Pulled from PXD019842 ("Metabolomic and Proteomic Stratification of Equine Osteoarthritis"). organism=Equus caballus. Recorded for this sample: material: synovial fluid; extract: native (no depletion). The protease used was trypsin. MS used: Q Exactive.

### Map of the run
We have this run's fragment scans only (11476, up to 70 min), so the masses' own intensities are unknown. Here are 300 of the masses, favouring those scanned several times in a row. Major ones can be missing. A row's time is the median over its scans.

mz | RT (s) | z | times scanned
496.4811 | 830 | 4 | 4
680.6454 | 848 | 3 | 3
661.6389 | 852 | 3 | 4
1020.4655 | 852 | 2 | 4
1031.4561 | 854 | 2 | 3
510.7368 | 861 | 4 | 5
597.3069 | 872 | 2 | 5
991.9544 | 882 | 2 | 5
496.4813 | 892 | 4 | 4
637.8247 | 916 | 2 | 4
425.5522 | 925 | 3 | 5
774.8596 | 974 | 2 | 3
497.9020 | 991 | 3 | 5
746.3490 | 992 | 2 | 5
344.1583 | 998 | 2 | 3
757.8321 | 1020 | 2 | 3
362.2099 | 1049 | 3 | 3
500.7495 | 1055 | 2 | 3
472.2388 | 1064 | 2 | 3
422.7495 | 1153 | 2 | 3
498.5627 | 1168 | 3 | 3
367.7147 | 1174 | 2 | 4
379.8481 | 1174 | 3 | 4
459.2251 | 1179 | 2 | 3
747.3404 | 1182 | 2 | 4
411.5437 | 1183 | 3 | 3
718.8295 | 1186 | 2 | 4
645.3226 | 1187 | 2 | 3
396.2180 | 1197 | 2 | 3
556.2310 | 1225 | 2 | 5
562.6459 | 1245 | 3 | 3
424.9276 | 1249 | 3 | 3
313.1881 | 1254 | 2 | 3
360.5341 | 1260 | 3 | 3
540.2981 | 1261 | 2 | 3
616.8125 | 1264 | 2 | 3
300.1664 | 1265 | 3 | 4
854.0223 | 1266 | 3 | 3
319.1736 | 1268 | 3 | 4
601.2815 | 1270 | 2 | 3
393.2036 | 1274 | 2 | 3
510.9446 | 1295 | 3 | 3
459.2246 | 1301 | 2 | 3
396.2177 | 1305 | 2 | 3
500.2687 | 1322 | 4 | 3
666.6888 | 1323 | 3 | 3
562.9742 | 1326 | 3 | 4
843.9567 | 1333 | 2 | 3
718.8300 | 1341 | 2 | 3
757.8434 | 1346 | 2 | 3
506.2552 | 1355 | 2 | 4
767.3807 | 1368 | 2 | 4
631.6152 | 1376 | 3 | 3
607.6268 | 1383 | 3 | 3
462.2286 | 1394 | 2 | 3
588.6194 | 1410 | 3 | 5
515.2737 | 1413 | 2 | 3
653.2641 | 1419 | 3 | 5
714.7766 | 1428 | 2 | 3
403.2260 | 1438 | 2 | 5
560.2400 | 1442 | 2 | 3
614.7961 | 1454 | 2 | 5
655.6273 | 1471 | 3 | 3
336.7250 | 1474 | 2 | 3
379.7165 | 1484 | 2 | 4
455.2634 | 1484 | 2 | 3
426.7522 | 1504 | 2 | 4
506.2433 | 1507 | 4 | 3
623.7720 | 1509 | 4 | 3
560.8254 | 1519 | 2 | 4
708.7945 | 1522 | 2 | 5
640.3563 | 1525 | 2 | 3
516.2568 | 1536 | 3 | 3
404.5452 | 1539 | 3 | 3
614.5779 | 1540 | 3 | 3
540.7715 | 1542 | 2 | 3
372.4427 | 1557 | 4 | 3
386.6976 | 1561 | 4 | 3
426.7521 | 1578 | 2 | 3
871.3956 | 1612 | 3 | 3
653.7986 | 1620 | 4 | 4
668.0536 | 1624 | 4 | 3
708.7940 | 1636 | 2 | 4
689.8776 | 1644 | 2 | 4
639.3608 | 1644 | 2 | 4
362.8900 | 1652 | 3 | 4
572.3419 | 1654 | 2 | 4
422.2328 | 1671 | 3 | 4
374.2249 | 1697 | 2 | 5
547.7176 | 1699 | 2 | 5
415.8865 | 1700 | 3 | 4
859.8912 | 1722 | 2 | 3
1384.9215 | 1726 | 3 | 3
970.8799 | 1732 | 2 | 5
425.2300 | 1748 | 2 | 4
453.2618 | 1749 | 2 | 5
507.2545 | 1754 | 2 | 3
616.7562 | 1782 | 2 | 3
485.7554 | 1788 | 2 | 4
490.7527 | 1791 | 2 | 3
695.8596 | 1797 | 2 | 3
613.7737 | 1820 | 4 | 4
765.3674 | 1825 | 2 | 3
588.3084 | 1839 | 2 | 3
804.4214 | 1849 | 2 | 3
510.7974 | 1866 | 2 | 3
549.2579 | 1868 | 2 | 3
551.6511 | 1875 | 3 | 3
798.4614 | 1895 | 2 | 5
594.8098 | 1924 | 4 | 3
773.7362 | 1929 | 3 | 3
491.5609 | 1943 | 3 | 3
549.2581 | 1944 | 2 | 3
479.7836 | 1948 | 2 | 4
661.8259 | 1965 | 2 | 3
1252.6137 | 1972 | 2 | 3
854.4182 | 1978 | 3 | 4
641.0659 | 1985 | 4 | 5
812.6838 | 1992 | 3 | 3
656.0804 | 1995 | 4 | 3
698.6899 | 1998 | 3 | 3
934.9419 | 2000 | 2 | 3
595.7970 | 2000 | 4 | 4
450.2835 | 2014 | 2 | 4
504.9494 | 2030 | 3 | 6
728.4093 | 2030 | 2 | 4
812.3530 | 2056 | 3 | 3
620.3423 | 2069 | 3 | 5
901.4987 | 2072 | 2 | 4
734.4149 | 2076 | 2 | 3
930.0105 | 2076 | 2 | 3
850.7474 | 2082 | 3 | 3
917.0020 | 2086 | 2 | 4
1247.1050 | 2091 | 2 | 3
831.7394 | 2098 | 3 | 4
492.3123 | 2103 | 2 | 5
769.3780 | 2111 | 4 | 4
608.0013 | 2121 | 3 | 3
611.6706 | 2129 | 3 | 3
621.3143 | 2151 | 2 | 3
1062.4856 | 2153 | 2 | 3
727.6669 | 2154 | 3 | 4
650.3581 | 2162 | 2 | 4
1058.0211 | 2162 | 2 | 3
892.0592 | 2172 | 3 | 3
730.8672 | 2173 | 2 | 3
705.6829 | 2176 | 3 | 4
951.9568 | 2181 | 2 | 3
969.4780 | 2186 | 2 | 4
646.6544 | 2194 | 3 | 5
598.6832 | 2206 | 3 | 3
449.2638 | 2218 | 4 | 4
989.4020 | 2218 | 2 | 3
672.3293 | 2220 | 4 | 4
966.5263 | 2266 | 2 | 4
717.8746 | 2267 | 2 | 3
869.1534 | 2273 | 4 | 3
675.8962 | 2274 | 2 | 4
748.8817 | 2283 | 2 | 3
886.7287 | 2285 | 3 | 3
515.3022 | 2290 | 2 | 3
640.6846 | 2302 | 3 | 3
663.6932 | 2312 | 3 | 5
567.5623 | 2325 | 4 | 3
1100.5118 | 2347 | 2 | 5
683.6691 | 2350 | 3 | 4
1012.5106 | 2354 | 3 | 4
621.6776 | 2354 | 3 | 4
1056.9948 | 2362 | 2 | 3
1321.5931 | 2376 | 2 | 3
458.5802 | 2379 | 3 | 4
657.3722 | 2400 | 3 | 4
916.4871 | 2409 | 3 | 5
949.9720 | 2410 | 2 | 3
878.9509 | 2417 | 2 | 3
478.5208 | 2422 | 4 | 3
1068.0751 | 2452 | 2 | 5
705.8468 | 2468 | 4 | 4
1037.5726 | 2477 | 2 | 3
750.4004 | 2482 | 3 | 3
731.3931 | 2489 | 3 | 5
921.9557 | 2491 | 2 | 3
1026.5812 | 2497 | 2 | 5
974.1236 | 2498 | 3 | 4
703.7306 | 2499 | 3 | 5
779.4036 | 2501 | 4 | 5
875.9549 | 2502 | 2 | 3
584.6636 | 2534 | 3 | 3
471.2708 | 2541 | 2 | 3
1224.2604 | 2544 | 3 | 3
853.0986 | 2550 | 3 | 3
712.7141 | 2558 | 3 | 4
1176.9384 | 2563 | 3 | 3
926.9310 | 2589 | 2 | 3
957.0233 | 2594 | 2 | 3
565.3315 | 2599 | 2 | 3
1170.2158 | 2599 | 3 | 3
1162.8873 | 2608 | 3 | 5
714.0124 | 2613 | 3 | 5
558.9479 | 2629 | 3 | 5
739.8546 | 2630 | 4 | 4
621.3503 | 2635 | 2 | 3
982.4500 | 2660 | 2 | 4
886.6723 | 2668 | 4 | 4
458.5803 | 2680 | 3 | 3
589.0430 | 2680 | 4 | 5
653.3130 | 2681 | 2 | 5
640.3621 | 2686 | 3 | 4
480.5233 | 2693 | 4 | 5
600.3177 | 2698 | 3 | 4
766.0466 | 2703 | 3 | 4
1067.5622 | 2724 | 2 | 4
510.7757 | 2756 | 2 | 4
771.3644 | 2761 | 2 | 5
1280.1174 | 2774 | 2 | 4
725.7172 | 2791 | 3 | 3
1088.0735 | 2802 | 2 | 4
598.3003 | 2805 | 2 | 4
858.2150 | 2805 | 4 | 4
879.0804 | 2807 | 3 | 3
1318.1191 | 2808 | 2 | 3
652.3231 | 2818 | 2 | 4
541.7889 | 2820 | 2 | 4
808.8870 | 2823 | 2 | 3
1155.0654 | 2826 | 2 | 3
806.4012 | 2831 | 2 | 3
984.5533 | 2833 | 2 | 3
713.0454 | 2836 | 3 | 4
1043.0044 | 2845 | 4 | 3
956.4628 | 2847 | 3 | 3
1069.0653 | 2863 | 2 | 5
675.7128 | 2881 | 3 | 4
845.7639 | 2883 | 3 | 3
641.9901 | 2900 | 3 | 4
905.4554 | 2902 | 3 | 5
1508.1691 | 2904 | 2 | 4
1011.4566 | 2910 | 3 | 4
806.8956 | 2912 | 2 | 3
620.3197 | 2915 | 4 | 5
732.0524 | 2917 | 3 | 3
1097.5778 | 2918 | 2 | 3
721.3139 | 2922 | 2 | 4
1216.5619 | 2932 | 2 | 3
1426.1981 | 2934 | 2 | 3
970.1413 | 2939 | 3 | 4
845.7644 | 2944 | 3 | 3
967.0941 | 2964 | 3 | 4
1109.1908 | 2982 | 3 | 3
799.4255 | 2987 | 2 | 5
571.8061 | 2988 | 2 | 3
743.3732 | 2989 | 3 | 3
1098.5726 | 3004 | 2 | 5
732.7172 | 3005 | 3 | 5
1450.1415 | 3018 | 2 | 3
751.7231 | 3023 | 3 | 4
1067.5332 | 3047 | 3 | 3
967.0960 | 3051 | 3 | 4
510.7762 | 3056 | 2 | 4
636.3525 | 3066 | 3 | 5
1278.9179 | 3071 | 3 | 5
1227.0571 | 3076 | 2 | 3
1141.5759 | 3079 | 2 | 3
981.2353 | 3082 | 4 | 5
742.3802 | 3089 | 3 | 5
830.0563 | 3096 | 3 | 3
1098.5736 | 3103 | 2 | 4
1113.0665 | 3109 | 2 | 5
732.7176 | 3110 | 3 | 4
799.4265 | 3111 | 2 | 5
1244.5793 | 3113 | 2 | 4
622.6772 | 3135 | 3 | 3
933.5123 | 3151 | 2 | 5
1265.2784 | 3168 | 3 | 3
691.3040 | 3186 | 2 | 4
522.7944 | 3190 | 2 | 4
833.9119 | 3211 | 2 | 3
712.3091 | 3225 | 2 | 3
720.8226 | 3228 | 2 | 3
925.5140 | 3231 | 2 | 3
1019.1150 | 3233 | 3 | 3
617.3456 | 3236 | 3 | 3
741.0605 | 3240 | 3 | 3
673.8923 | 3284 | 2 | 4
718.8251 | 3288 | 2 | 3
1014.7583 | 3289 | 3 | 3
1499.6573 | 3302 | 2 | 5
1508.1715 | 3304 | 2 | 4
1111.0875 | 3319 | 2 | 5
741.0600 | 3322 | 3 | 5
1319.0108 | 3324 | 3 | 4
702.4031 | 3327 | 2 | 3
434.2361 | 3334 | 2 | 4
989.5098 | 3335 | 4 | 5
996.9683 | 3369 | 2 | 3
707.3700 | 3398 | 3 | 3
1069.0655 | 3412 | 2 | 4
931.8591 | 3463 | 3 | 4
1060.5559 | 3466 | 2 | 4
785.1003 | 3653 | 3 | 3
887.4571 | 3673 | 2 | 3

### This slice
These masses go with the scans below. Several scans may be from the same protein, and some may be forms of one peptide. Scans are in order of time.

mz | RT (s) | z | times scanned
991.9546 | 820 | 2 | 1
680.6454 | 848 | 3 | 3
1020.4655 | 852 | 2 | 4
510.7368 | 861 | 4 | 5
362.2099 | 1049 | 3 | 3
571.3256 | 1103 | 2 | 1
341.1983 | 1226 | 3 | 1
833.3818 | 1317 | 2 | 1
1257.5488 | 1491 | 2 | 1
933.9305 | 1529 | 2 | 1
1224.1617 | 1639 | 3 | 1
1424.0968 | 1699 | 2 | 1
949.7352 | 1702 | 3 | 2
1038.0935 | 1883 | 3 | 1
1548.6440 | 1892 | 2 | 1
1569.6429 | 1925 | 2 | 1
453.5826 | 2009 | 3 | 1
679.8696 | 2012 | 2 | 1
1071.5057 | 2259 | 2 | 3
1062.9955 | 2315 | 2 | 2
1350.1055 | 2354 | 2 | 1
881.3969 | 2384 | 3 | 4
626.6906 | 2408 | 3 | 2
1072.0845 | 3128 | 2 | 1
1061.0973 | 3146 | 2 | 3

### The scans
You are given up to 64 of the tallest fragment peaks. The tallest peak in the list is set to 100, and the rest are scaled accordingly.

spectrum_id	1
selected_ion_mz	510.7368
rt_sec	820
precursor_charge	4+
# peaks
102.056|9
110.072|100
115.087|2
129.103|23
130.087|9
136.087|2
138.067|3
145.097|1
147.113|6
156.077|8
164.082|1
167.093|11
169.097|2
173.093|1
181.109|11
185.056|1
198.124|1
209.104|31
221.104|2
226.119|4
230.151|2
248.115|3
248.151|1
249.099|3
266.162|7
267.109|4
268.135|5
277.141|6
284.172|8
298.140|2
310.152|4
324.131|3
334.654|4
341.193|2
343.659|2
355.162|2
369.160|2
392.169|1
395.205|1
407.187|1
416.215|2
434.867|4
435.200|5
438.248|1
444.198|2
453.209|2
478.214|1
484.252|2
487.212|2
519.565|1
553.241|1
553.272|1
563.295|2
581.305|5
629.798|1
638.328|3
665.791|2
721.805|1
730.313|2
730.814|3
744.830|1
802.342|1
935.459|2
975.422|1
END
Best candidate: HATKDDNEH(cam)PQEPAEHK
Match confidence: 60%
Next best: HATKDDNE(cam)HPQEPAEHK (prob. 15%); none of these (prob. 25%)
These differ only in where the modification sits.
From: Serpin family A member 1 (SERPINA1, F7CYP1), if the peptide is right
Labelled peaks under the best match:
mz,ion
102.056,imm. E
110.072,imm. H
129.103,y1-H2O
130.087,y1-NH3
145.097,int(AT-CO)
147.113,y1
169.097,int(PA)
173.093,int(AT)
181.109,a2
198.124,int(PQ-CO)
209.104,b2
226.119,int(PQ)
230.151,int(TK)
249.099,int(EH-H2O)
266.162,y2-H2O
267.109,int(EH)
268.135,b5-H2O^2
277.141,b5^2
284.172,y2
298.140,int(EPA)
310.152,b3
324.131,int(EH(cam))
334.654,b6^2
355.162,int(PQE)
369.160,b9^3
395.205,y3-H2O
416.215,int(ATKD)
435.200,int(PAEH)
438.248,b4
444.198,b11^3
484.252,y4
487.212,b12^3
519.565,b13^3
553.241,b9^2
553.272,b5
563.295,y5-H2O
581.305,y5
629.798,y10^2
665.791,b11^2
721.805,b12-NH3^2
730.313,b12^2
730.814,b12^2 isotope
935.459,y8

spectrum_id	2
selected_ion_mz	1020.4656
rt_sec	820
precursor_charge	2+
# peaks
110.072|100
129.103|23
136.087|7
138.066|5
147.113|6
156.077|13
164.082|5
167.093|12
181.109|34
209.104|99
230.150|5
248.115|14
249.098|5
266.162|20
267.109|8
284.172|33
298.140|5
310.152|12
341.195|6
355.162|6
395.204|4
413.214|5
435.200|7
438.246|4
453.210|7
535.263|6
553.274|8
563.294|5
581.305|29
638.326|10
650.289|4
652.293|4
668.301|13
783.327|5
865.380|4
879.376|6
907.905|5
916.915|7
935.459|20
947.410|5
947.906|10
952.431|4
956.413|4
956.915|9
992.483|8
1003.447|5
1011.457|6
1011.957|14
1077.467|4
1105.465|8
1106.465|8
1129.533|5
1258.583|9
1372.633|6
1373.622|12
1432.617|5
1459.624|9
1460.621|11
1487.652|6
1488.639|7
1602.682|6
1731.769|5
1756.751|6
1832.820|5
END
Best candidate: HATKDDNEH(cam)PQEPAEHK
Match confidence: 85%
Next best: none of these (prob. 15%)
From: Serpin family A member 1 (SERPINA1, F7CYP1)
Labelled peaks:
mz,ion
110.072,imm. H
129.103,y1-H2O
147.113,y1
181.109,a2
209.104,b2
230.150,int(TK)
249.098,int(EH-H2O)
266.162,y2-H2O
267.109,int(EH)
284.172,y2
298.140,int(EPA)
310.152,b3
355.162,int(PQE)
395.204,y3-H2O
413.214,y3
435.200,int(PAEH)
438.246,b4
535.263,b5-H2O
553.274,b5
563.294,y5-H2O
581.305,y5
650.289,b6-H2O
652.293,int(PQEPAE)
668.301,b6
907.905,y15-NH3^2
935.459,y8
947.410,b16^2
947.906,b16^2 isotope
1011.457,prec-H2O^2
1011.957,prec-NH3^2
1077.467,a9
1105.465,b9
1106.465,b9 isotope
1129.533,y9
1258.583,y10
1372.633,y11
1459.624,b12
1460.621,b12 isotope
1487.652,y12
1602.682,y13
1756.751,b15

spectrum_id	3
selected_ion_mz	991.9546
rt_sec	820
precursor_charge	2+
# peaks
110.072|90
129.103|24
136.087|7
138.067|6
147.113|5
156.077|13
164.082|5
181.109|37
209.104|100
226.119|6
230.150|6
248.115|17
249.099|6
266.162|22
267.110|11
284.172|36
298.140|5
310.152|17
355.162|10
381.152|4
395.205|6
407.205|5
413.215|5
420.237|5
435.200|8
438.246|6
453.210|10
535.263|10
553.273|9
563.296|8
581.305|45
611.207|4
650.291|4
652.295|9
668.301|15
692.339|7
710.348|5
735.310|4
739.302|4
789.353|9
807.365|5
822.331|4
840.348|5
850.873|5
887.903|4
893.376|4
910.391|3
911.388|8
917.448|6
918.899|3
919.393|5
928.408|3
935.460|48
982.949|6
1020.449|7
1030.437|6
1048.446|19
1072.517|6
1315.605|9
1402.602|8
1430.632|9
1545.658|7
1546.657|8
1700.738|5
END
Against scan 2, this peptide measures about 57.02 Da lighter. Recurring here: scan 2's b4, b5, b6, y1, y2, y3, y5 and y8. Shifted by that mass, divided by the ion's charge: scan 2's b9 to 1048.446, b12 to 1402.602, b16^2 to 918.899, y9 to 1072.517, y11 to 1315.605.
Best candidate: HATKDDNEHPQEPAEHK
Match confidence: 99%
Next best: n/a
From: Serpin family A member 1 (SERPINA1, F7CYP1)
Labelled peaks:
mz,ion
110.072,imm. H
129.103,y1-H2O
147.113,y1
181.109,a2
209.104,b2
226.119,int(PQ)
230.150,int(TK)
249.099,int(EH-H2O)
266.162,y2-H2O
267.110,int(EH)
284.172,y2
298.140,int(EPA)
310.152,b3
355.162,int(PQE)
381.152,int(NEH)
395.205,y3-H2O
413.215,y3
420.237,b4-H2O
435.200,int(PAEH)
438.246,b4
535.263,b5-H2O
553.273,b5
563.296,y5-H2O
581.305,y5
650.291,b6-H2O
652.295,int(PQEPAE)
668.301,b6
692.339,y6-H2O
710.348,y6
887.903,y15^2
893.376,b8-H2O
910.391,b16-NH3^2
911.388,b8
917.448,y8-H2O
918.899,b16^2
919.393,b16^2 isotope
935.460,y8
982.949,prec-H2O^2
1020.449,a9
1030.437,b9-H2O
1048.446,b9
1072.517,y9
1315.605,y11
1402.602,b12
1430.632,y12
1545.658,y13
1546.657,y13 isotope

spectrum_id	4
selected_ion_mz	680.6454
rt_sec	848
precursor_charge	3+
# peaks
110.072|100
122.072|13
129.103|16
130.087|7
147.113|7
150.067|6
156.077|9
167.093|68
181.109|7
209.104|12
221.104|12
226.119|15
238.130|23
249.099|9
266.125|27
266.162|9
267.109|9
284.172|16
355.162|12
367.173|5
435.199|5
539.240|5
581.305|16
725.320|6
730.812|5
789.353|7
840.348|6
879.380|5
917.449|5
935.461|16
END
Best candidate: (cam)-HATKDDNEHPQEPAEHK
Match confidence: 20%
Next best: H(cam)ATKDDNEHPQEPAEHK (prob. 15%); none of these (prob. 65%)
These differ only in where the modification sits.
From: Serpin family A member 1 (SERPINA1, F7CYP1), if the peptide is right
Labelled peaks under the best match:
mz,ion
110.072,imm. H
129.103,y1-H2O
130.087,y1-NH3
147.113,y1
167.093,a1
226.119,int(PQ)
238.130,a2
249.099,int(EH-H2O)
266.125,b2
266.162,y2-H2O
267.109,int(EH)
284.172,y2
355.162,int(PQE)
367.173,b3
435.199,int(PAEH)
581.305,y5
725.320,b6
917.449,y8-H2O
935.461,y8

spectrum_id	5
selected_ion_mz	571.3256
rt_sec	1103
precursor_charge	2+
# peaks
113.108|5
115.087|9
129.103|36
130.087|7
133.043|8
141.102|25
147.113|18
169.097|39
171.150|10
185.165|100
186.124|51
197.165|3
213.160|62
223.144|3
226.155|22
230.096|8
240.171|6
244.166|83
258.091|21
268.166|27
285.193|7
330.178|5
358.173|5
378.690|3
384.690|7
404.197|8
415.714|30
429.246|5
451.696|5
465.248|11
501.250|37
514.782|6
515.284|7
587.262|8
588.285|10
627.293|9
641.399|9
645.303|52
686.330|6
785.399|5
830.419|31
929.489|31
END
Best candidate: IVVK(cam)GSPC(cam)PK
Match confidence: 90%
Next best: n/a
From: Immunoglobulin heavy constant mu (IGHM, H9GZQ9)
Labelled peaks:
mz,ion
129.103,y1-H2O
130.087,y1-NH3
133.043,imm. C(cam)
147.113,y1
185.165,a2
213.160,b2
226.155,y2-H2O
230.096,int(PC(cam)-CO)
244.166,y2
258.091,int(PC(cam))
285.193,int(VK(cam))
330.178,int(K(cam)GS)
404.197,y3
415.714,y7^2
429.246,int(VK(cam)GS)
465.248,y8^2
501.250,y4
514.782,y9^2
515.284,y9^2 isotope
588.285,y5
627.293,y6-H2O
641.399,b6
645.303,y6
830.419,y7
929.489,y8

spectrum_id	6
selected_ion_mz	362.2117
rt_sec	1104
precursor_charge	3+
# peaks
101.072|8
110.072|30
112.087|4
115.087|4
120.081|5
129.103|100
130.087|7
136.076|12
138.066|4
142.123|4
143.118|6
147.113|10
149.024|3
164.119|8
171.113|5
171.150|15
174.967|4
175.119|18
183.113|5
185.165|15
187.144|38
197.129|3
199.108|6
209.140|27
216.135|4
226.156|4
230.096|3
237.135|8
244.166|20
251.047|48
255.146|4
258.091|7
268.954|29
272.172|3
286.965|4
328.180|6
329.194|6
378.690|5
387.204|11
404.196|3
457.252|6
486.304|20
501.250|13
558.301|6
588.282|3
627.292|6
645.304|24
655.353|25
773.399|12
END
Relative to scan 5, the neutral mass is about 57.02 Da lighter. Recurring here: scan 5's y1, y2, y3, y4, y5 and y6. Moved by the same mass, divided by the ion's charge: that scan's y7 to 773.399, y7^2 to 387.204.
Best candidate: IVVKGSPC(cam)PK
Match confidence: 99%
Next best: n/a
From: Immunoglobulin heavy constant mu (IGHM, H9GZQ9)
Labelled peaks:
mz,ion
129.103,y1-H2O
130.087,y1-NH3
147.113,y1
185.165,a2
226.156,y2-H2O
244.166,y2
378.690,y7-NH3^2
387.204,y7^2
404.196,y3
501.250,y4
588.282,y5
627.292,y6-H2O
645.304,y6
773.399,y7

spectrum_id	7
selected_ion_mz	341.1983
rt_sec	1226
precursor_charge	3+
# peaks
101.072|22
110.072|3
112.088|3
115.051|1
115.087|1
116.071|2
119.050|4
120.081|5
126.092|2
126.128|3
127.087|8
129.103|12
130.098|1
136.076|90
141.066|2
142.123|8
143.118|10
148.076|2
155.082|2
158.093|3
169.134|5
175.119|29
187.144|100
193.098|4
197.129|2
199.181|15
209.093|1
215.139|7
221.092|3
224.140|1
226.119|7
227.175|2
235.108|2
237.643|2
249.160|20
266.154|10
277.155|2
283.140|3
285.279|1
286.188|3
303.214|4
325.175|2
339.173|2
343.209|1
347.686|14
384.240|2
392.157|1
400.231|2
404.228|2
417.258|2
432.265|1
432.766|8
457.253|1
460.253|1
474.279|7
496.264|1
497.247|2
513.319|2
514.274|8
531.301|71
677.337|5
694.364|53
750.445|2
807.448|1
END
Best candidate: TLIYGGNKR
Match confidence: 75%
Next best: none of these (prob. 25%)
Labelled peaks:
mz,ion
112.088,imm. R-NH3
115.051,int(GG)
136.076,imm. Y
158.093,y1-NH3
175.119,y1
187.144,a2
193.098,int(YG-CO)
197.129,b2-H2O
199.181,int(LI-CO)
215.139,b2
221.092,int(YG)
227.175,int(LI)
237.643,y4^2
249.160,int(IY-CO)
266.154,y5^2
277.155,int(IY)
286.188,y2-NH3
303.214,y2
339.173,y6-NH3^2
347.686,y6^2
392.157,int(YGGN)
400.231,y3-NH3
404.228,y7^2
417.258,y3
457.253,y4-NH3
474.279,y4
514.274,y5-NH3
531.301,y5
677.337,y6-NH3
694.364,y6
807.448,y7

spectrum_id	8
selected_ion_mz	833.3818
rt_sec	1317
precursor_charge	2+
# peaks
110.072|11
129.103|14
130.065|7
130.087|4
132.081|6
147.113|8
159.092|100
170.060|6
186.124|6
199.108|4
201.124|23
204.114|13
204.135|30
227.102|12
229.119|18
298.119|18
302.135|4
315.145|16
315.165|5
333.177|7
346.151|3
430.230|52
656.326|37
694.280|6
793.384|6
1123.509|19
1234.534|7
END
Best candidate: VEWQSNEHPEPEGK
Match confidence: 99%
Next best: n/a
From: Immunoglobulin heavy constant mu (IGHM, H9GZQ9)
Labelled peaks:
mz,ion
110.072,imm. H
129.103,y1-H2O
130.087,y1-NH3
147.113,y1
159.092,imm. W
186.124,y2-H2O
199.108,int(PE-CO)
201.124,a2
204.135,y2
227.102,int(PE)
229.119,b2
315.145,int(WQ)
315.165,y3-H2O
333.177,y3
430.230,y4
656.326,y6
793.384,y7
1123.509,y10
1234.534,y11-NH3

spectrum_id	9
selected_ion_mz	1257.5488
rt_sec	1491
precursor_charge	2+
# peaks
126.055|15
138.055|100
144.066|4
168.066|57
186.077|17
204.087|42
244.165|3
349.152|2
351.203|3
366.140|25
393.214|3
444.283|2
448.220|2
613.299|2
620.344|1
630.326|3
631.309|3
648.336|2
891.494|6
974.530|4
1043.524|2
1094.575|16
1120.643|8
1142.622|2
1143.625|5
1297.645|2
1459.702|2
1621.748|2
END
Best candidate: YAN(HexNAc4Hex5)VSLPK
Match confidence: 90%
Next best: n/a
From: Serpin family A member 1 (SERPINA1, F7CYP1)
Labelled peaks:
mz,ion
138.055,HexNAc fragment oxonium
144.066,HexNAc fragment oxonium
168.066,HexNAc-2H2O oxonium
186.077,HexNAc-H2O oxonium
204.087,HexNAc oxonium
244.165,y2
349.152,b3
366.140,HexHexNAc oxonium
444.283,y4
448.220,b4
620.344,a6
630.326,b6-H2O
631.309,b6-NH3
648.336,b6
891.494,Y0
1094.575,Y1
1297.645,Y2
1459.702,Y3
1621.748,Y4

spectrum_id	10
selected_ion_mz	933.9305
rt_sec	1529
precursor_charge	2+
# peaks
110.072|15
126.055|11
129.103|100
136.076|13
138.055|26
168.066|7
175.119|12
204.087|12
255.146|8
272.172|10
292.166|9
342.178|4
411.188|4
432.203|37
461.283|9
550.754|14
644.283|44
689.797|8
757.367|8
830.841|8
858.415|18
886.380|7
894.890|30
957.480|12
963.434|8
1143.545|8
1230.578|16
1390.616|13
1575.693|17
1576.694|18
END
Best candidate: YKGQC(cam)SGEVTLPDC(cam)PR
Match confidence: 99%
Next best: n/a
From: Afamin (AFM, F7B3I5)
Labelled peaks:
mz,ion
136.076,imm. Y
175.119,y1
255.146,y2-NH3
272.172,y2
292.166,b2
432.203,y3
644.283,y5
757.367,y6
858.415,y7
957.480,y8
1143.545,y10
1230.578,y11
1390.616,y12
1575.693,y14
1576.694,y14 isotope

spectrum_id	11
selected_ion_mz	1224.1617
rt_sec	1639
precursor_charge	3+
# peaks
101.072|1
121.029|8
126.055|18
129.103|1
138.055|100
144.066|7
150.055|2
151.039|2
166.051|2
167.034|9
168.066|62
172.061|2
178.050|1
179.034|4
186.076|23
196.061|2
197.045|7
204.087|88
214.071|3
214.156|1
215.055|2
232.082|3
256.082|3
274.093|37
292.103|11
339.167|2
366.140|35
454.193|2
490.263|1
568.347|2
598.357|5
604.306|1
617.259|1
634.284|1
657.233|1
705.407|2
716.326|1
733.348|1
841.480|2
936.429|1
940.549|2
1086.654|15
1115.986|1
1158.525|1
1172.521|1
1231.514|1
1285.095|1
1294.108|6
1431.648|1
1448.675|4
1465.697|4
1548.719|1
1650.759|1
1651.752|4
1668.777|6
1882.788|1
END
Best candidate: QINDYVEN(HexNAc4Hex5NeuAc2)GTQGK
Match confidence: 90%
Next best: n/a
From: a variant or close relative of Serpin family A member 1 (SERPINA1, F7CYP1)
Labelled peaks:
mz,ion
101.072,a1
129.103,y1-H2O
138.055,HexNAc fragment oxonium
144.066,HexNAc fragment oxonium
168.066,HexNAc-2H2O oxonium
186.076,HexNAc-H2O oxonium
204.087,HexNAc oxonium
214.156,a2
274.093,NeuAc-H2O oxonium
292.103,NeuAc oxonium
339.167,b3-NH3
366.140,HexHexNAc oxonium
454.193,b4-NH3
490.263,y5
604.306,y6
617.259,b5-NH3
634.284,b5
657.233,HexHexNAcNeuAc oxonium
716.326,b6-NH3
733.348,b6
936.429,Y2^2
1465.697,Y0
1668.777,Y1

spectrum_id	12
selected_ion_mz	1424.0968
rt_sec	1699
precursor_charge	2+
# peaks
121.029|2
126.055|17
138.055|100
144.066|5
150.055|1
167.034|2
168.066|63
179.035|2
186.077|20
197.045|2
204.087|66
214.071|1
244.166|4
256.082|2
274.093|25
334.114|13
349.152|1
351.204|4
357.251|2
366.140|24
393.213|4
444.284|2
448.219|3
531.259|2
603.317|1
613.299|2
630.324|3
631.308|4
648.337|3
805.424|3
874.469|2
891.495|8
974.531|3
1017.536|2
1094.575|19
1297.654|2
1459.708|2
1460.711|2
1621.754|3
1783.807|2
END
Best candidate: YANVSLPK carrying about 1955 Da of N-glycan of unsettled composition, taking the precursor as the M+1 isotope peak
Match confidence: 90%
Next best: n/a
From: Serpin family A member 1 (SERPINA1, F7CYP1)
Labelled peaks:
mz,ion
138.055,HexNAc fragment oxonium
144.066,HexNAc fragment oxonium
168.066,HexNAc-2H2O oxonium
186.077,HexNAc-H2O oxonium
204.087,HexNAc oxonium
244.166,y2
274.093,NeuAc-H2O oxonium
349.152,b3
357.251,y3
366.140,HexHexNAc oxonium
444.284,y4
448.219,b4
630.324,b6-H2O
631.308,b6-NH3
648.337,b6
891.495,Y0
1094.575,Y1
1297.654,Y2
1459.708,Y3
1460.711,Y3 isotope
1621.754,Y4
1783.807,Y5

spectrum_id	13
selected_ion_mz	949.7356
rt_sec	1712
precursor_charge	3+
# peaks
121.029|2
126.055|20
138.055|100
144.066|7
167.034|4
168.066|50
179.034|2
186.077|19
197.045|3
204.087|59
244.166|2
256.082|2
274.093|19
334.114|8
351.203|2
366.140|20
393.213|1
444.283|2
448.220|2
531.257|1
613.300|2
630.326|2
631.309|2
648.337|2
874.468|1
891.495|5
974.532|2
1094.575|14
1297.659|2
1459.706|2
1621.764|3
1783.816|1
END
Best candidate: YANVSLPK plus an N-glycan near 1955 Da; its composition is open, taking the precursor as the M+1 isotope peak
Match confidence: 90%
Next best: n/a
From: Serpin family A member 1 (SERPINA1, F7CYP1)
Labelled peaks:
mz,ion
138.055,HexNAc fragment oxonium
144.066,HexNAc fragment oxonium
168.066,HexNAc-2H2O oxonium
186.077,HexNAc-H2O oxonium
204.087,HexNAc oxonium
244.166,y2
274.093,NeuAc-H2O oxonium
366.140,HexHexNAc oxonium
444.283,y4
448.220,b4
630.326,b6-H2O
631.309,b6-NH3
648.337,b6
891.495,Y0
1094.575,Y1
1297.659,Y2
1459.706,Y3
1621.764,Y4
1783.816,Y5

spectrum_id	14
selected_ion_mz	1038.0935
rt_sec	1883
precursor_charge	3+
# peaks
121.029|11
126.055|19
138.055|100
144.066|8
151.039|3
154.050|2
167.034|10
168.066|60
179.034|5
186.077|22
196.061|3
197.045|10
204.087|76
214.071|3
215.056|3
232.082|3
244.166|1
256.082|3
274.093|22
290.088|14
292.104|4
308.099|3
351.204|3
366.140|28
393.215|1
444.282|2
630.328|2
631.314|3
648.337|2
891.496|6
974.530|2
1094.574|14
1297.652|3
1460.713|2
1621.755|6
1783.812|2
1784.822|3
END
Best candidate: YAN(HexNAc4Hex5NeuAc1NeuGc1)VSLPK
Match confidence: 90%
Next best: n/a
From: Serpin family A member 1 (SERPINA1, F7CYP1)
Labelled peaks:
mz,ion
138.055,HexNAc fragment oxonium
144.066,HexNAc fragment oxonium
168.066,HexNAc-2H2O oxonium
186.077,HexNAc-H2O oxonium
204.087,HexNAc oxonium
244.166,y2
274.093,NeuAc-H2O oxonium
290.088,NeuGc-H2O oxonium
292.104,NeuAc oxonium
308.099,NeuGc oxonium
366.140,HexHexNAc oxonium
444.282,y4
630.328,b6-H2O
631.314,b6-NH3
648.337,b6
891.496,Y0
1094.574,Y1
1297.652,Y2
1621.755,Y4
1783.812,Y5
1784.822,Y5 isotope

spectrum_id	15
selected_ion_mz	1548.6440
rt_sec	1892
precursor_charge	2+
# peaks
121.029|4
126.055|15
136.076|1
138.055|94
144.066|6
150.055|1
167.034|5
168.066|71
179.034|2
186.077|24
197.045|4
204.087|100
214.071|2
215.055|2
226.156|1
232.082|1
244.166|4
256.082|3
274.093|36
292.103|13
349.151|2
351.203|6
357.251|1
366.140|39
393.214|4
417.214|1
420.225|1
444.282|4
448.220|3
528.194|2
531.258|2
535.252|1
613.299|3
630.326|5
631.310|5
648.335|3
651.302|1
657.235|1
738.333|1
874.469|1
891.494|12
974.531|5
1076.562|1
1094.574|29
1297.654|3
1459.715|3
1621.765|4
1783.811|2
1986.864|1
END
Best candidate: YAN(HexNAc4Hex5NeuAc2)VSLPK
Match confidence: 90%
Next best: n/a
From: Serpin family A member 1 (SERPINA1, F7CYP1)
Labelled peaks:
mz,ion
136.076,imm. Y
138.055,HexNAc fragment oxonium
144.066,HexNAc fragment oxonium
168.066,HexNAc-2H2O oxonium
186.077,HexNAc-H2O oxonium
204.087,HexNAc oxonium
226.156,y2-H2O
244.166,y2
274.093,NeuAc-H2O oxonium
292.103,NeuAc oxonium
349.151,b3
357.251,y3
366.140,HexHexNAc oxonium
420.225,a4
444.282,y4
448.220,b4
528.194,Hex2HexNAc oxonium
535.252,b5
630.326,b6-H2O
631.310,b6-NH3
648.335,b6
657.235,HexHexNAcNeuAc oxonium
891.494,Y0
1094.574,Y1
1297.654,Y2
1459.715,Y3
1621.765,Y4
1783.811,Y5

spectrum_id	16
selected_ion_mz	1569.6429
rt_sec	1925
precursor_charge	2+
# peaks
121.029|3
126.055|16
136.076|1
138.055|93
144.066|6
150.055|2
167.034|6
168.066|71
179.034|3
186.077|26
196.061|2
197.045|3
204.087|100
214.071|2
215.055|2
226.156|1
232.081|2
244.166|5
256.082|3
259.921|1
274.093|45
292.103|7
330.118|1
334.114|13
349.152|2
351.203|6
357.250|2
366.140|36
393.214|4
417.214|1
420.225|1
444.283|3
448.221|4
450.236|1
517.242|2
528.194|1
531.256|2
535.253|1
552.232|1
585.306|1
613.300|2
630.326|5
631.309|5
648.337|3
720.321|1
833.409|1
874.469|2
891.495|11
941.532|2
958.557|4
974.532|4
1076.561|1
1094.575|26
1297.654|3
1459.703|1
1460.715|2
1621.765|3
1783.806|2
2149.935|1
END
Best candidate: YAN(HexNAc5Hex4NeuAc2)VSLPK picked at isotope +1
Match confidence: 90%
Next best: n/a
From: Serpin family A member 1 (SERPINA1, F7CYP1)
Labelled peaks:
mz,ion
136.076,imm. Y
138.055,HexNAc fragment oxonium
144.066,HexNAc fragment oxonium
168.066,HexNAc-2H2O oxonium
186.077,HexNAc-H2O oxonium
204.087,HexNAc oxonium
226.156,y2-H2O
244.166,y2
274.093,NeuAc-H2O oxonium
292.103,NeuAc oxonium
349.152,b3
357.250,y3
366.140,HexHexNAc oxonium
420.225,a4
444.283,y4
448.221,b4
517.242,b5-H2O
528.194,Hex2HexNAc oxonium
535.253,b5
630.326,b6-H2O
631.309,b6-NH3
648.337,b6
891.495,Y0
1094.575,Y1
1297.654,Y2
1459.703,Y3
1460.715,Y3 isotope
1621.765,Y4
1783.806,Y5

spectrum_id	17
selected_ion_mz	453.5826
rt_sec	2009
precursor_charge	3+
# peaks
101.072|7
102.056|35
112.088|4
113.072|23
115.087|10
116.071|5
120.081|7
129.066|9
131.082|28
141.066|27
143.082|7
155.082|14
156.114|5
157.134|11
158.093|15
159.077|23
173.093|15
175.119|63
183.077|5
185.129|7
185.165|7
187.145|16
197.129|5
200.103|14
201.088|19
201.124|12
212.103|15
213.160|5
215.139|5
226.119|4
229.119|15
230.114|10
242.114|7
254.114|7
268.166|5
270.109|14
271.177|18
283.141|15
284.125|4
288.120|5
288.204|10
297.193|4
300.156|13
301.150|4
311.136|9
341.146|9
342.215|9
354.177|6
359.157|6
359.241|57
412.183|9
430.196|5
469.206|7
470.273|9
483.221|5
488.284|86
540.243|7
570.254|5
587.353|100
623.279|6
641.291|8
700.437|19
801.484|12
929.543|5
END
Best candidate: GTEAAGATIVEAIR
Match confidence: 99%
Next best: n/a
From: Serpin family A member 1 (SERPINA1, F7CYP1)
Labelled peaks:
mz,ion
101.072,int(AG-CO)
102.056,imm. E
112.088,imm. R-NH3
115.087,int(AA-CO)
129.066,int(AG)
131.082,a2
141.066,b2-H2O
143.082,int(AA)
155.082,int(AT-H2O)
157.134,int(AI-CO)
158.093,y1-NH3
159.077,b2
173.093,int(AT)
175.119,y1
183.077,int(EA-H2O)
185.129,int(AI)
185.165,int(IV-CO)
187.145,int(TI-CO)
197.129,int(TI-H2O)
200.103,int(AAG)
201.088,int(EA)
201.124,int(VE-CO)
212.103,int(GAT-H2O)
213.160,int(IV)
215.139,int(TI)
229.119,int(VE)
230.114,int(GAT)
270.109,b3-H2O
271.177,y2-NH3
288.120,b3
288.204,y2
300.156,int(VEA)
301.150,int(AGAT)
341.146,b4-H2O
342.215,y3-NH3
359.157,b4
359.241,y3
412.183,b5-H2O
430.196,b5
469.206,b6-H2O
470.273,y4-H2O
488.284,y4
540.243,b7-H2O
587.353,y5
641.291,b8-H2O
700.437,y6
801.484,y7
929.543,y9

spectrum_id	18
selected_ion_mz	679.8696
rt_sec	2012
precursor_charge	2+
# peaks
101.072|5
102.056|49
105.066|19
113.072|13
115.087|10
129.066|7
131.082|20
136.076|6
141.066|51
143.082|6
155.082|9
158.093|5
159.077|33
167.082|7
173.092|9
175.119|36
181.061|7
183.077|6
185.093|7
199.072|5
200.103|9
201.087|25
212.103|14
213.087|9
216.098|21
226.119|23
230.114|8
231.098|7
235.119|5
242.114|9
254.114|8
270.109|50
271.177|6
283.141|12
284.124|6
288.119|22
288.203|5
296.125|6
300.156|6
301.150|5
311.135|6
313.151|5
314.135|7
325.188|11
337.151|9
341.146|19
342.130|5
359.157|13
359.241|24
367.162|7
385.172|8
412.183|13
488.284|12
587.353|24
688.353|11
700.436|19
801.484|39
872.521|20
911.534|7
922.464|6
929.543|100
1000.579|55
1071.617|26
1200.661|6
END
The same neutral mass as scan 17, in a different charge state and at about the same time. The peaks in common include scan 17's y1, y2, y3, y4, y5, y6, y7 and y9.
Best candidate: GTEAAGATIVEAIR
Match confidence: 99%
Next best: n/a
From: Serpin family A member 1 (SERPINA1, F7CYP1)
Labelled peaks:
mz,ion
101.072,int(AG-CO)
102.056,imm. E
115.087,int(AA-CO)
129.066,int(AG)
131.082,a2
141.066,b2-H2O
143.082,int(AA)
155.082,int(AT-H2O)
158.093,y1-NH3
159.077,b2
173.092,int(AT)
175.119,y1
183.077,int(EA-H2O)
200.103,int(AAG)
201.087,int(EA)
212.103,int(GAT-H2O)
213.087,int(TE-H2O)
230.114,int(GAT)
231.098,int(TE)
270.109,b3-H2O
271.177,y2-NH3
288.119,b3
288.203,y2
300.156,int(VEA)
301.150,int(AGAT)
341.146,b4-H2O
359.157,b4
359.241,y3
412.183,b5-H2O
488.284,y4
587.353,y5
700.436,y6
801.484,y7
872.521,y8
911.534,y9-H2O
929.543,y9
1000.579,y10
1071.617,y11
1200.661,y12

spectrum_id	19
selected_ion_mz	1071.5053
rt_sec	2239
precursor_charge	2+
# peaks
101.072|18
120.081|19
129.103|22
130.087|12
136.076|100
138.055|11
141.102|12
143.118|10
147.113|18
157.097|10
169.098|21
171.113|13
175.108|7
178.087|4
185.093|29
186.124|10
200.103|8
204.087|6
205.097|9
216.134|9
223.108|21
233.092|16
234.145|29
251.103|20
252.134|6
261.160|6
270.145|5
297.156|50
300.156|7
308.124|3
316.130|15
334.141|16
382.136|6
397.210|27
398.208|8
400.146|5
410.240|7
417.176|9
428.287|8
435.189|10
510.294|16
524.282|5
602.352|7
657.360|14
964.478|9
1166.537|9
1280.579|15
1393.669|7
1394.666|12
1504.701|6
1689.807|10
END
Best candidate: YSTTPAQLNSDGSYFLYSK
Match confidence: 99%
Next best: n/a
From: Immunoglobulin heavy constant mu (IGHM, H9GZQ9)
Labelled peaks:
mz,ion
101.072,imm. Q
120.081,imm. F
129.103,y1-H2O
130.087,y1-NH3
136.076,imm. Y
141.102,int(PA-CO)
147.113,y1
169.098,int(PA)
200.103,int(AQ)
216.134,y2-H2O
223.108,a2
233.092,b2-H2O
234.145,y2
251.103,b2
252.134,int(TPA-H2O)
261.160,int(FL)
270.145,int(TPA)
297.156,int(PAQ)
300.156,int(TTP)
308.124,int(GSY)
334.141,b3-H2O
397.210,y3
410.240,int(PAQL)
435.189,b4-H2O
510.294,y4
524.282,int(PAQLN)
657.360,y5
964.478,y8
1166.537,y10
1280.579,y11
1393.669,y12
1394.666,y12 isotope
1504.701,y13-NH3
1689.807,y15

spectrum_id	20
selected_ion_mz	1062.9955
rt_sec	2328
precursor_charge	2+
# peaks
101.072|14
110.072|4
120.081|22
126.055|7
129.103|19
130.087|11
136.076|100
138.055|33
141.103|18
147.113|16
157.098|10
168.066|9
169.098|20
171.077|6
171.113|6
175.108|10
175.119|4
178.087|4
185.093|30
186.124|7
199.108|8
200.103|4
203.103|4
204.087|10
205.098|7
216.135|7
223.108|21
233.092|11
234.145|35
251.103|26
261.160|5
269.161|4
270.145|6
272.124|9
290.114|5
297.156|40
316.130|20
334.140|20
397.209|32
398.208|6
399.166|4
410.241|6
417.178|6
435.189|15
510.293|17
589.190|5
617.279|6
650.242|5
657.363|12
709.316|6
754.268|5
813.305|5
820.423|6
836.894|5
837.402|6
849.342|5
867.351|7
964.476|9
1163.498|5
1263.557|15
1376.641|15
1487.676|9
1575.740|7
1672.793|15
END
Compared with scan 19, the neutral mass is about 17.02 Da lighter. Recurring here: that scan's b2, y1, y2, y3, y4, y5 and y8. Moved by the same mass: scan 19's y11 to 1263.557, y12 to 1376.641, y15 to 1672.793.
Best candidate: YSTTPAQLN(-nh3)SDGSYFLYSK
Match confidence: 70%
Next best: none of these (prob. 30%)
From: Immunoglobulin heavy constant mu (IGHM, H9GZQ9), if the peptide is right
Labelled peaks:
mz,ion
101.072,imm. Q
120.081,imm. F
129.103,y1-H2O
130.087,y1-NH3
136.076,imm. Y
141.103,int(PA-CO)
147.113,y1
169.098,int(PA)
171.113,int(TP-CO)
175.108,int(TT-CO)
185.093,int(TT-H2O)
199.108,int(TP)
200.103,int(AQ)
203.103,int(TT)
216.135,y2-H2O
223.108,a2
233.092,b2-H2O
234.145,y2
251.103,b2
261.160,int(FL)
270.145,int(TPA)
297.156,int(PAQ)
334.140,b3-H2O
397.209,y3
398.208,int(TPAQ)
410.241,int(PAQL)
435.189,b4-H2O
510.293,y4
657.363,y5
820.423,y6
836.894,y15^2
837.402,y15^2 isotope
964.476,y8
1263.557,y11
1376.641,y12
1487.676,y13-NH3
1575.740,y14
1672.793,y15

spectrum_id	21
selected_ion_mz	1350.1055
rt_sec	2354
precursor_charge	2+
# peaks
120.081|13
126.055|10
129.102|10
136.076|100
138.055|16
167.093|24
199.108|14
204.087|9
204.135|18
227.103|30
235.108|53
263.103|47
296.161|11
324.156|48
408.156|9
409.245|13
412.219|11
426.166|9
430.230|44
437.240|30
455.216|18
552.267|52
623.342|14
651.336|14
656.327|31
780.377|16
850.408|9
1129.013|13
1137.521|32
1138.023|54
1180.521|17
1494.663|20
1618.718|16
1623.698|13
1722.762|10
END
Best candidate: DFYPPEIDVEWQSNEH(cam)PEPEGK
Match confidence: 40%
Next best: none of these (prob. 60%)
From: Immunoglobulin heavy constant mu (IGHM, H9GZQ9), if the peptide is right
Labelled peaks:
mz,ion
120.081,imm. F
129.102,y1-H2O
136.076,imm. Y
199.108,int(PE-CO)
204.135,y2
227.103,int(PE)
235.108,a2
263.103,b2
324.156,int(PPE)
408.156,b3-H2O
412.219,y4-H2O
426.166,b3
430.230,y4
437.240,int(PPEI)
455.216,int(PEID)
552.267,int(PPEID)
651.336,int(PPEIDV)
656.327,y6
850.408,y7
1129.013,y19-NH3^2
1137.521,y19^2
1138.023,y19^2 isotope
1180.521,y10
1494.663,y12
1623.698,y13
1722.762,y14

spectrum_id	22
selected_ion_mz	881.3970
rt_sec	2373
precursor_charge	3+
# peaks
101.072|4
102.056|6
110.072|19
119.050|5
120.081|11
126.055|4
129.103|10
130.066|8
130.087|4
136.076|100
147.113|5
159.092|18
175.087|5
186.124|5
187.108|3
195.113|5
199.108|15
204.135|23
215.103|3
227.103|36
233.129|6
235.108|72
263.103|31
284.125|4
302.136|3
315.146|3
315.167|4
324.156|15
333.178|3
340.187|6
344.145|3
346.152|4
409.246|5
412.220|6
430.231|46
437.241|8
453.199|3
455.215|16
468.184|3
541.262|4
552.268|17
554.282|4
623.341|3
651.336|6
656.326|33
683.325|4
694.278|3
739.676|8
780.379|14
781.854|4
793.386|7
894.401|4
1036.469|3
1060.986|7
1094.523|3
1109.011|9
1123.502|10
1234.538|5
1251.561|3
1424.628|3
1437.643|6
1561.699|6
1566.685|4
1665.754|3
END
Compared with scan 8, this peptide measures about 976.42 Da heavier. Recurring here: scan 8's y1, y2, y3, y4, y6, y7 and y10.
Best candidate: DFYPPEIDVEWQSNEHPEPEGK
Match confidence: 99%
Next best: n/a
From: Immunoglobulin heavy constant mu (IGHM, H9GZQ9)
Labelled peaks:
mz,ion
101.072,imm. Q
102.056,imm. E
110.072,imm. H
120.081,imm. F
129.103,y1-H2O
130.087,y1-NH3
136.076,imm. Y
147.113,y1
159.092,imm. W
186.124,y2-H2O
187.108,y2-NH3
195.113,int(PP)
199.108,int(PE-CO)
204.135,y2
215.103,int(DV)
227.103,int(PE)
235.108,a2
263.103,b2
284.125,int(PEG)
315.146,int(WQ)
315.167,y3-H2O
324.156,int(PPE)
333.178,y3
340.187,int(PEI)
344.145,int(DVE)
412.220,y4-H2O
430.231,y4
437.241,int(PPEI)
453.199,int(PEPE)
455.215,int(PEID)
468.184,int(SNEH)
541.262,y5-H2O
552.268,int(PPEID)
554.282,int(PEIDV)
651.336,int(PPEIDV)
656.326,y6
683.325,int(PEIDVE)
739.676,y19^3
793.386,y7
1036.469,y9
1109.011,y19^2
1123.502,y10
1234.538,y11-NH3
1251.561,y11
1437.643,y12
1566.685,y13
1665.754,y14

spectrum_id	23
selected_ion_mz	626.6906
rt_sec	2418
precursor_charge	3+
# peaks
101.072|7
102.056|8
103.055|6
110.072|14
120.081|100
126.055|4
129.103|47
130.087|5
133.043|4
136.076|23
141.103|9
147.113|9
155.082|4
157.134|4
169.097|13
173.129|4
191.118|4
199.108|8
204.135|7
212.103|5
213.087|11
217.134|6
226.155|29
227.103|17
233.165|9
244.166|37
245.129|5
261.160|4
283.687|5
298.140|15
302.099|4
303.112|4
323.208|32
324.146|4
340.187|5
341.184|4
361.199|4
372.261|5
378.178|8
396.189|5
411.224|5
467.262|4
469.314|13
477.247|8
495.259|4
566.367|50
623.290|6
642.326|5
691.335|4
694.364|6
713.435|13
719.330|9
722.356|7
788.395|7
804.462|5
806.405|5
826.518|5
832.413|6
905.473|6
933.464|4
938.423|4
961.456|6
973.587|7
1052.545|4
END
Best candidate: APELPGGPSVFIFPPKPK
Match confidence: 99%
Next best: n/a
From: Immunoglobulin heavy constant mu (IGHM, H9GZQ9)
Labelled peaks:
mz,ion
102.056,imm. E
120.081,imm. F
129.103,y1-H2O
130.087,y1-NH3
141.103,a2
147.113,y1
155.082,int(PG)
169.097,b2
199.108,int(PE-CO)
212.103,int(PGG)
217.134,int(FP-CO)
226.155,y2-H2O
227.103,int(PE)
233.165,int(FI-CO)
244.166,y2
245.129,int(FP)
261.160,int(FI)
283.687,y5^2
298.140,b3
323.208,int(PPK)
340.187,int(PEL)
341.184,int(GPSV)
372.261,y3
396.189,int(PGGPS)
411.224,b4
469.314,y4
495.259,int(PGGPSV)
566.367,y5
713.435,y6
788.395,b9-H2O
806.405,b9
826.518,y7
905.473,b10
973.587,y8
1052.545,b11

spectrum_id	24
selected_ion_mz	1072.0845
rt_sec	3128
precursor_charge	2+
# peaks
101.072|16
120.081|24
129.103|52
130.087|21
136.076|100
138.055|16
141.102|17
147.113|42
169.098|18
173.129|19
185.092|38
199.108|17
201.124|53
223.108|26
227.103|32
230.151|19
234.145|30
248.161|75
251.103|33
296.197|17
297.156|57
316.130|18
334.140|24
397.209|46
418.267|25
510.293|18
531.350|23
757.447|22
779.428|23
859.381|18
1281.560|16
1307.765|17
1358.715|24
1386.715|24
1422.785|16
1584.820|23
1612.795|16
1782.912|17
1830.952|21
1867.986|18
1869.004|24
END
Best candidate: LSISGTYDLTSILPELGITK with a sodium ion in place of a proton (+21.982 Da) (unlocalised)
Match confidence: 40%
Next best: none of these (prob. 60%)
From: a variant or close relative of Serpin family A member 1 (SERPINA1, F7CYP1), if the peptide is right
Labelled peaks:
mz,ion
129.103,y1-H2O
130.087,y1-NH3
136.076,imm. Y
147.113,y1
173.129,a2
199.108,int(PE-CO)
201.124,b2
227.103,int(PE)
230.151,y2-H2O
248.161,y2
296.197,b3-H2O
397.209,int(PELG)
418.267,y4
510.293,int(PELGI)
531.350,y5
757.447,y7
859.381,b8
1358.715,a13
1386.715,b13
1782.912,b17

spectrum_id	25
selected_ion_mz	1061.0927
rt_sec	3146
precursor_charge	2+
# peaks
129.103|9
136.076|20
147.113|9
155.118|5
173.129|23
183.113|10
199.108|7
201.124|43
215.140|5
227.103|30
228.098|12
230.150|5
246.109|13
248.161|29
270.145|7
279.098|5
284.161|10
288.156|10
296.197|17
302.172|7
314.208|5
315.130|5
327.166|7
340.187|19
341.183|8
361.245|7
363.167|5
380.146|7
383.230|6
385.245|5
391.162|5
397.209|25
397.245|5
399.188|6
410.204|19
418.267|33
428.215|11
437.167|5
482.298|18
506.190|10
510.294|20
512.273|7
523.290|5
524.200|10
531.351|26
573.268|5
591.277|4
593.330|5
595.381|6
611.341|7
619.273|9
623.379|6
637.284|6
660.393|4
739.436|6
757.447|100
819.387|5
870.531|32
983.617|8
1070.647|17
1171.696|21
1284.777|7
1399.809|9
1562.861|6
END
Best candidate: LSISGTYDLTSILPELGITK
Match confidence: 99%
Next best: n/a
From: a variant or close relative of Serpin family A member 1 (SERPINA1, F7CYP1)
Labelled peaks:
mz,ion
129.103,y1-H2O
136.076,imm. Y
147.113,y1
173.129,a2
183.113,b2-H2O
199.108,int(PE-CO)
201.124,b2
215.140,int(LT)
227.103,int(PE)
228.098,int(SGT-H2O)
230.150,y2-H2O
246.109,int(SGT)
248.161,y2
270.145,int(SIS-H2O)
279.098,int(YD)
284.161,int(LTS-H2O)
288.156,int(SIS)
296.197,b3-H2O
302.172,int(LTS)
314.208,b3
340.187,int(LPE)
361.245,y3
380.146,int(TYD)
383.230,b4-H2O
385.245,int(LGIT)
397.209,int(PELG)
418.267,y4
437.167,int(GTYD)
510.294,int(PELGI)
531.351,y5
611.341,int(PELGIT)
660.393,y6
739.436,y7-H2O
757.447,y7
819.387,b8-H2O
870.531,y8
983.617,y9
1070.647,y10
1171.696,y11
1284.777,y12
1399.809,y13
1562.861,y14

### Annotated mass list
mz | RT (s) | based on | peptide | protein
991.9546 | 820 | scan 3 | HATKDDNEHPQEPAEHK | SERPINA1
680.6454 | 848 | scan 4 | (cam)-HATKDDNEHPQEPAEHK (only a guess) | SERPINA1, if the peptide is right
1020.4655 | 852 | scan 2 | HATKDDNEH(cam)PQEPAEHK | SERPINA1
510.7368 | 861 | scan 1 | HATKDDNEH(cam)PQEPAEHK (uncertain) | SERPINA1, if the peptide is right
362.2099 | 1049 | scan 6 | IVVKGSPC(cam)PK | IGHM
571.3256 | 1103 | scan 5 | IVVK(cam)GSPC(cam)PK | IGHM
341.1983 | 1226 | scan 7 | TLIYGGNKR (uncertain) | -
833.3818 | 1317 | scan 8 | VEWQSNEHPEPEGK | IGHM
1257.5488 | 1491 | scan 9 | YAN(HexNAc4Hex5)VSLPK | SERPINA1
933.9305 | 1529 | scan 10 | YKGQC(cam)SGEVTLPDC(cam)PR | AFM
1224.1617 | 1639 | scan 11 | QINDYVEN(HexNAc4Hex5NeuAc2)GTQGK | a variant or close relative of SERPINA1
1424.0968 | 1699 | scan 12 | YANVSLPK carrying about 1955 Da of N-glycan of unsettled composition, taking the precursor as the M+1 isotope peak | SERPINA1
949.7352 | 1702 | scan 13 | YANVSLPK with an N-glycan of about 1955 Da, composition not settled, taking the precursor as the M+1 isotope peak | SERPINA1
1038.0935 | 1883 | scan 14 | YAN(HexNAc4Hex5NeuAc1NeuGc1)VSLPK | SERPINA1
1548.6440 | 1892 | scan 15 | YAN(HexNAc4Hex5NeuAc2)VSLPK | SERPINA1
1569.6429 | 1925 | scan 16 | YAN(HexNAc5Hex4NeuAc2)VSLPK picked at isotope +1 | SERPINA1
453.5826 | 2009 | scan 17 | GTEAAGATIVEAIR | SERPINA1
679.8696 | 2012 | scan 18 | GTEAAGATIVEAIR | SERPINA1
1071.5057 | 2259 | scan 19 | YSTTPAQLNSDGSYFLYSK | IGHM
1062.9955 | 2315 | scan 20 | YSTTPAQLN(-nh3)SDGSYFLYSK (uncertain) | IGHM, if the peptide is right
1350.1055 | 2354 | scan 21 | DFYPPEIDVEWQSNEH(cam)PEPEGK (only a guess) | IGHM, if the peptide is right
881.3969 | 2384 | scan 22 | DFYPPEIDVEWQSNEHPEPEGK | IGHM
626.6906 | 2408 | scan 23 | APELPGGPSVFIFPPKPK | IGHM
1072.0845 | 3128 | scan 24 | LSISGTYDLTSILPELGITK with a sodium ion in place of a proton (+21.982 Da) (unlocalised) (only a guess) | a variant or close relative of SERPINA1, if the peptide is right
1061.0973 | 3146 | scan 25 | LSISGTYDLTSILPELGITK | a variant or close relative of SERPINA1

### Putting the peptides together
- Scans 2, 3, 9, 11, 12, 13, 14, 15, 16, 17, 18 and 25: 5 peptides of Serpin family A member 1 (SERPINA1, F7CYP1) or of its close relatives. Scans 1, 4 and 24 may belong here too.
- Scans 5, 6, 8, 19, 22 and 23: 5 peptides of Immunoglobulin heavy constant mu (IGHM, H9GZQ9). These scans cover residues 226-235, 238-255 and 378-418 of its 525 residues. Scans 20 and 21 may belong here too.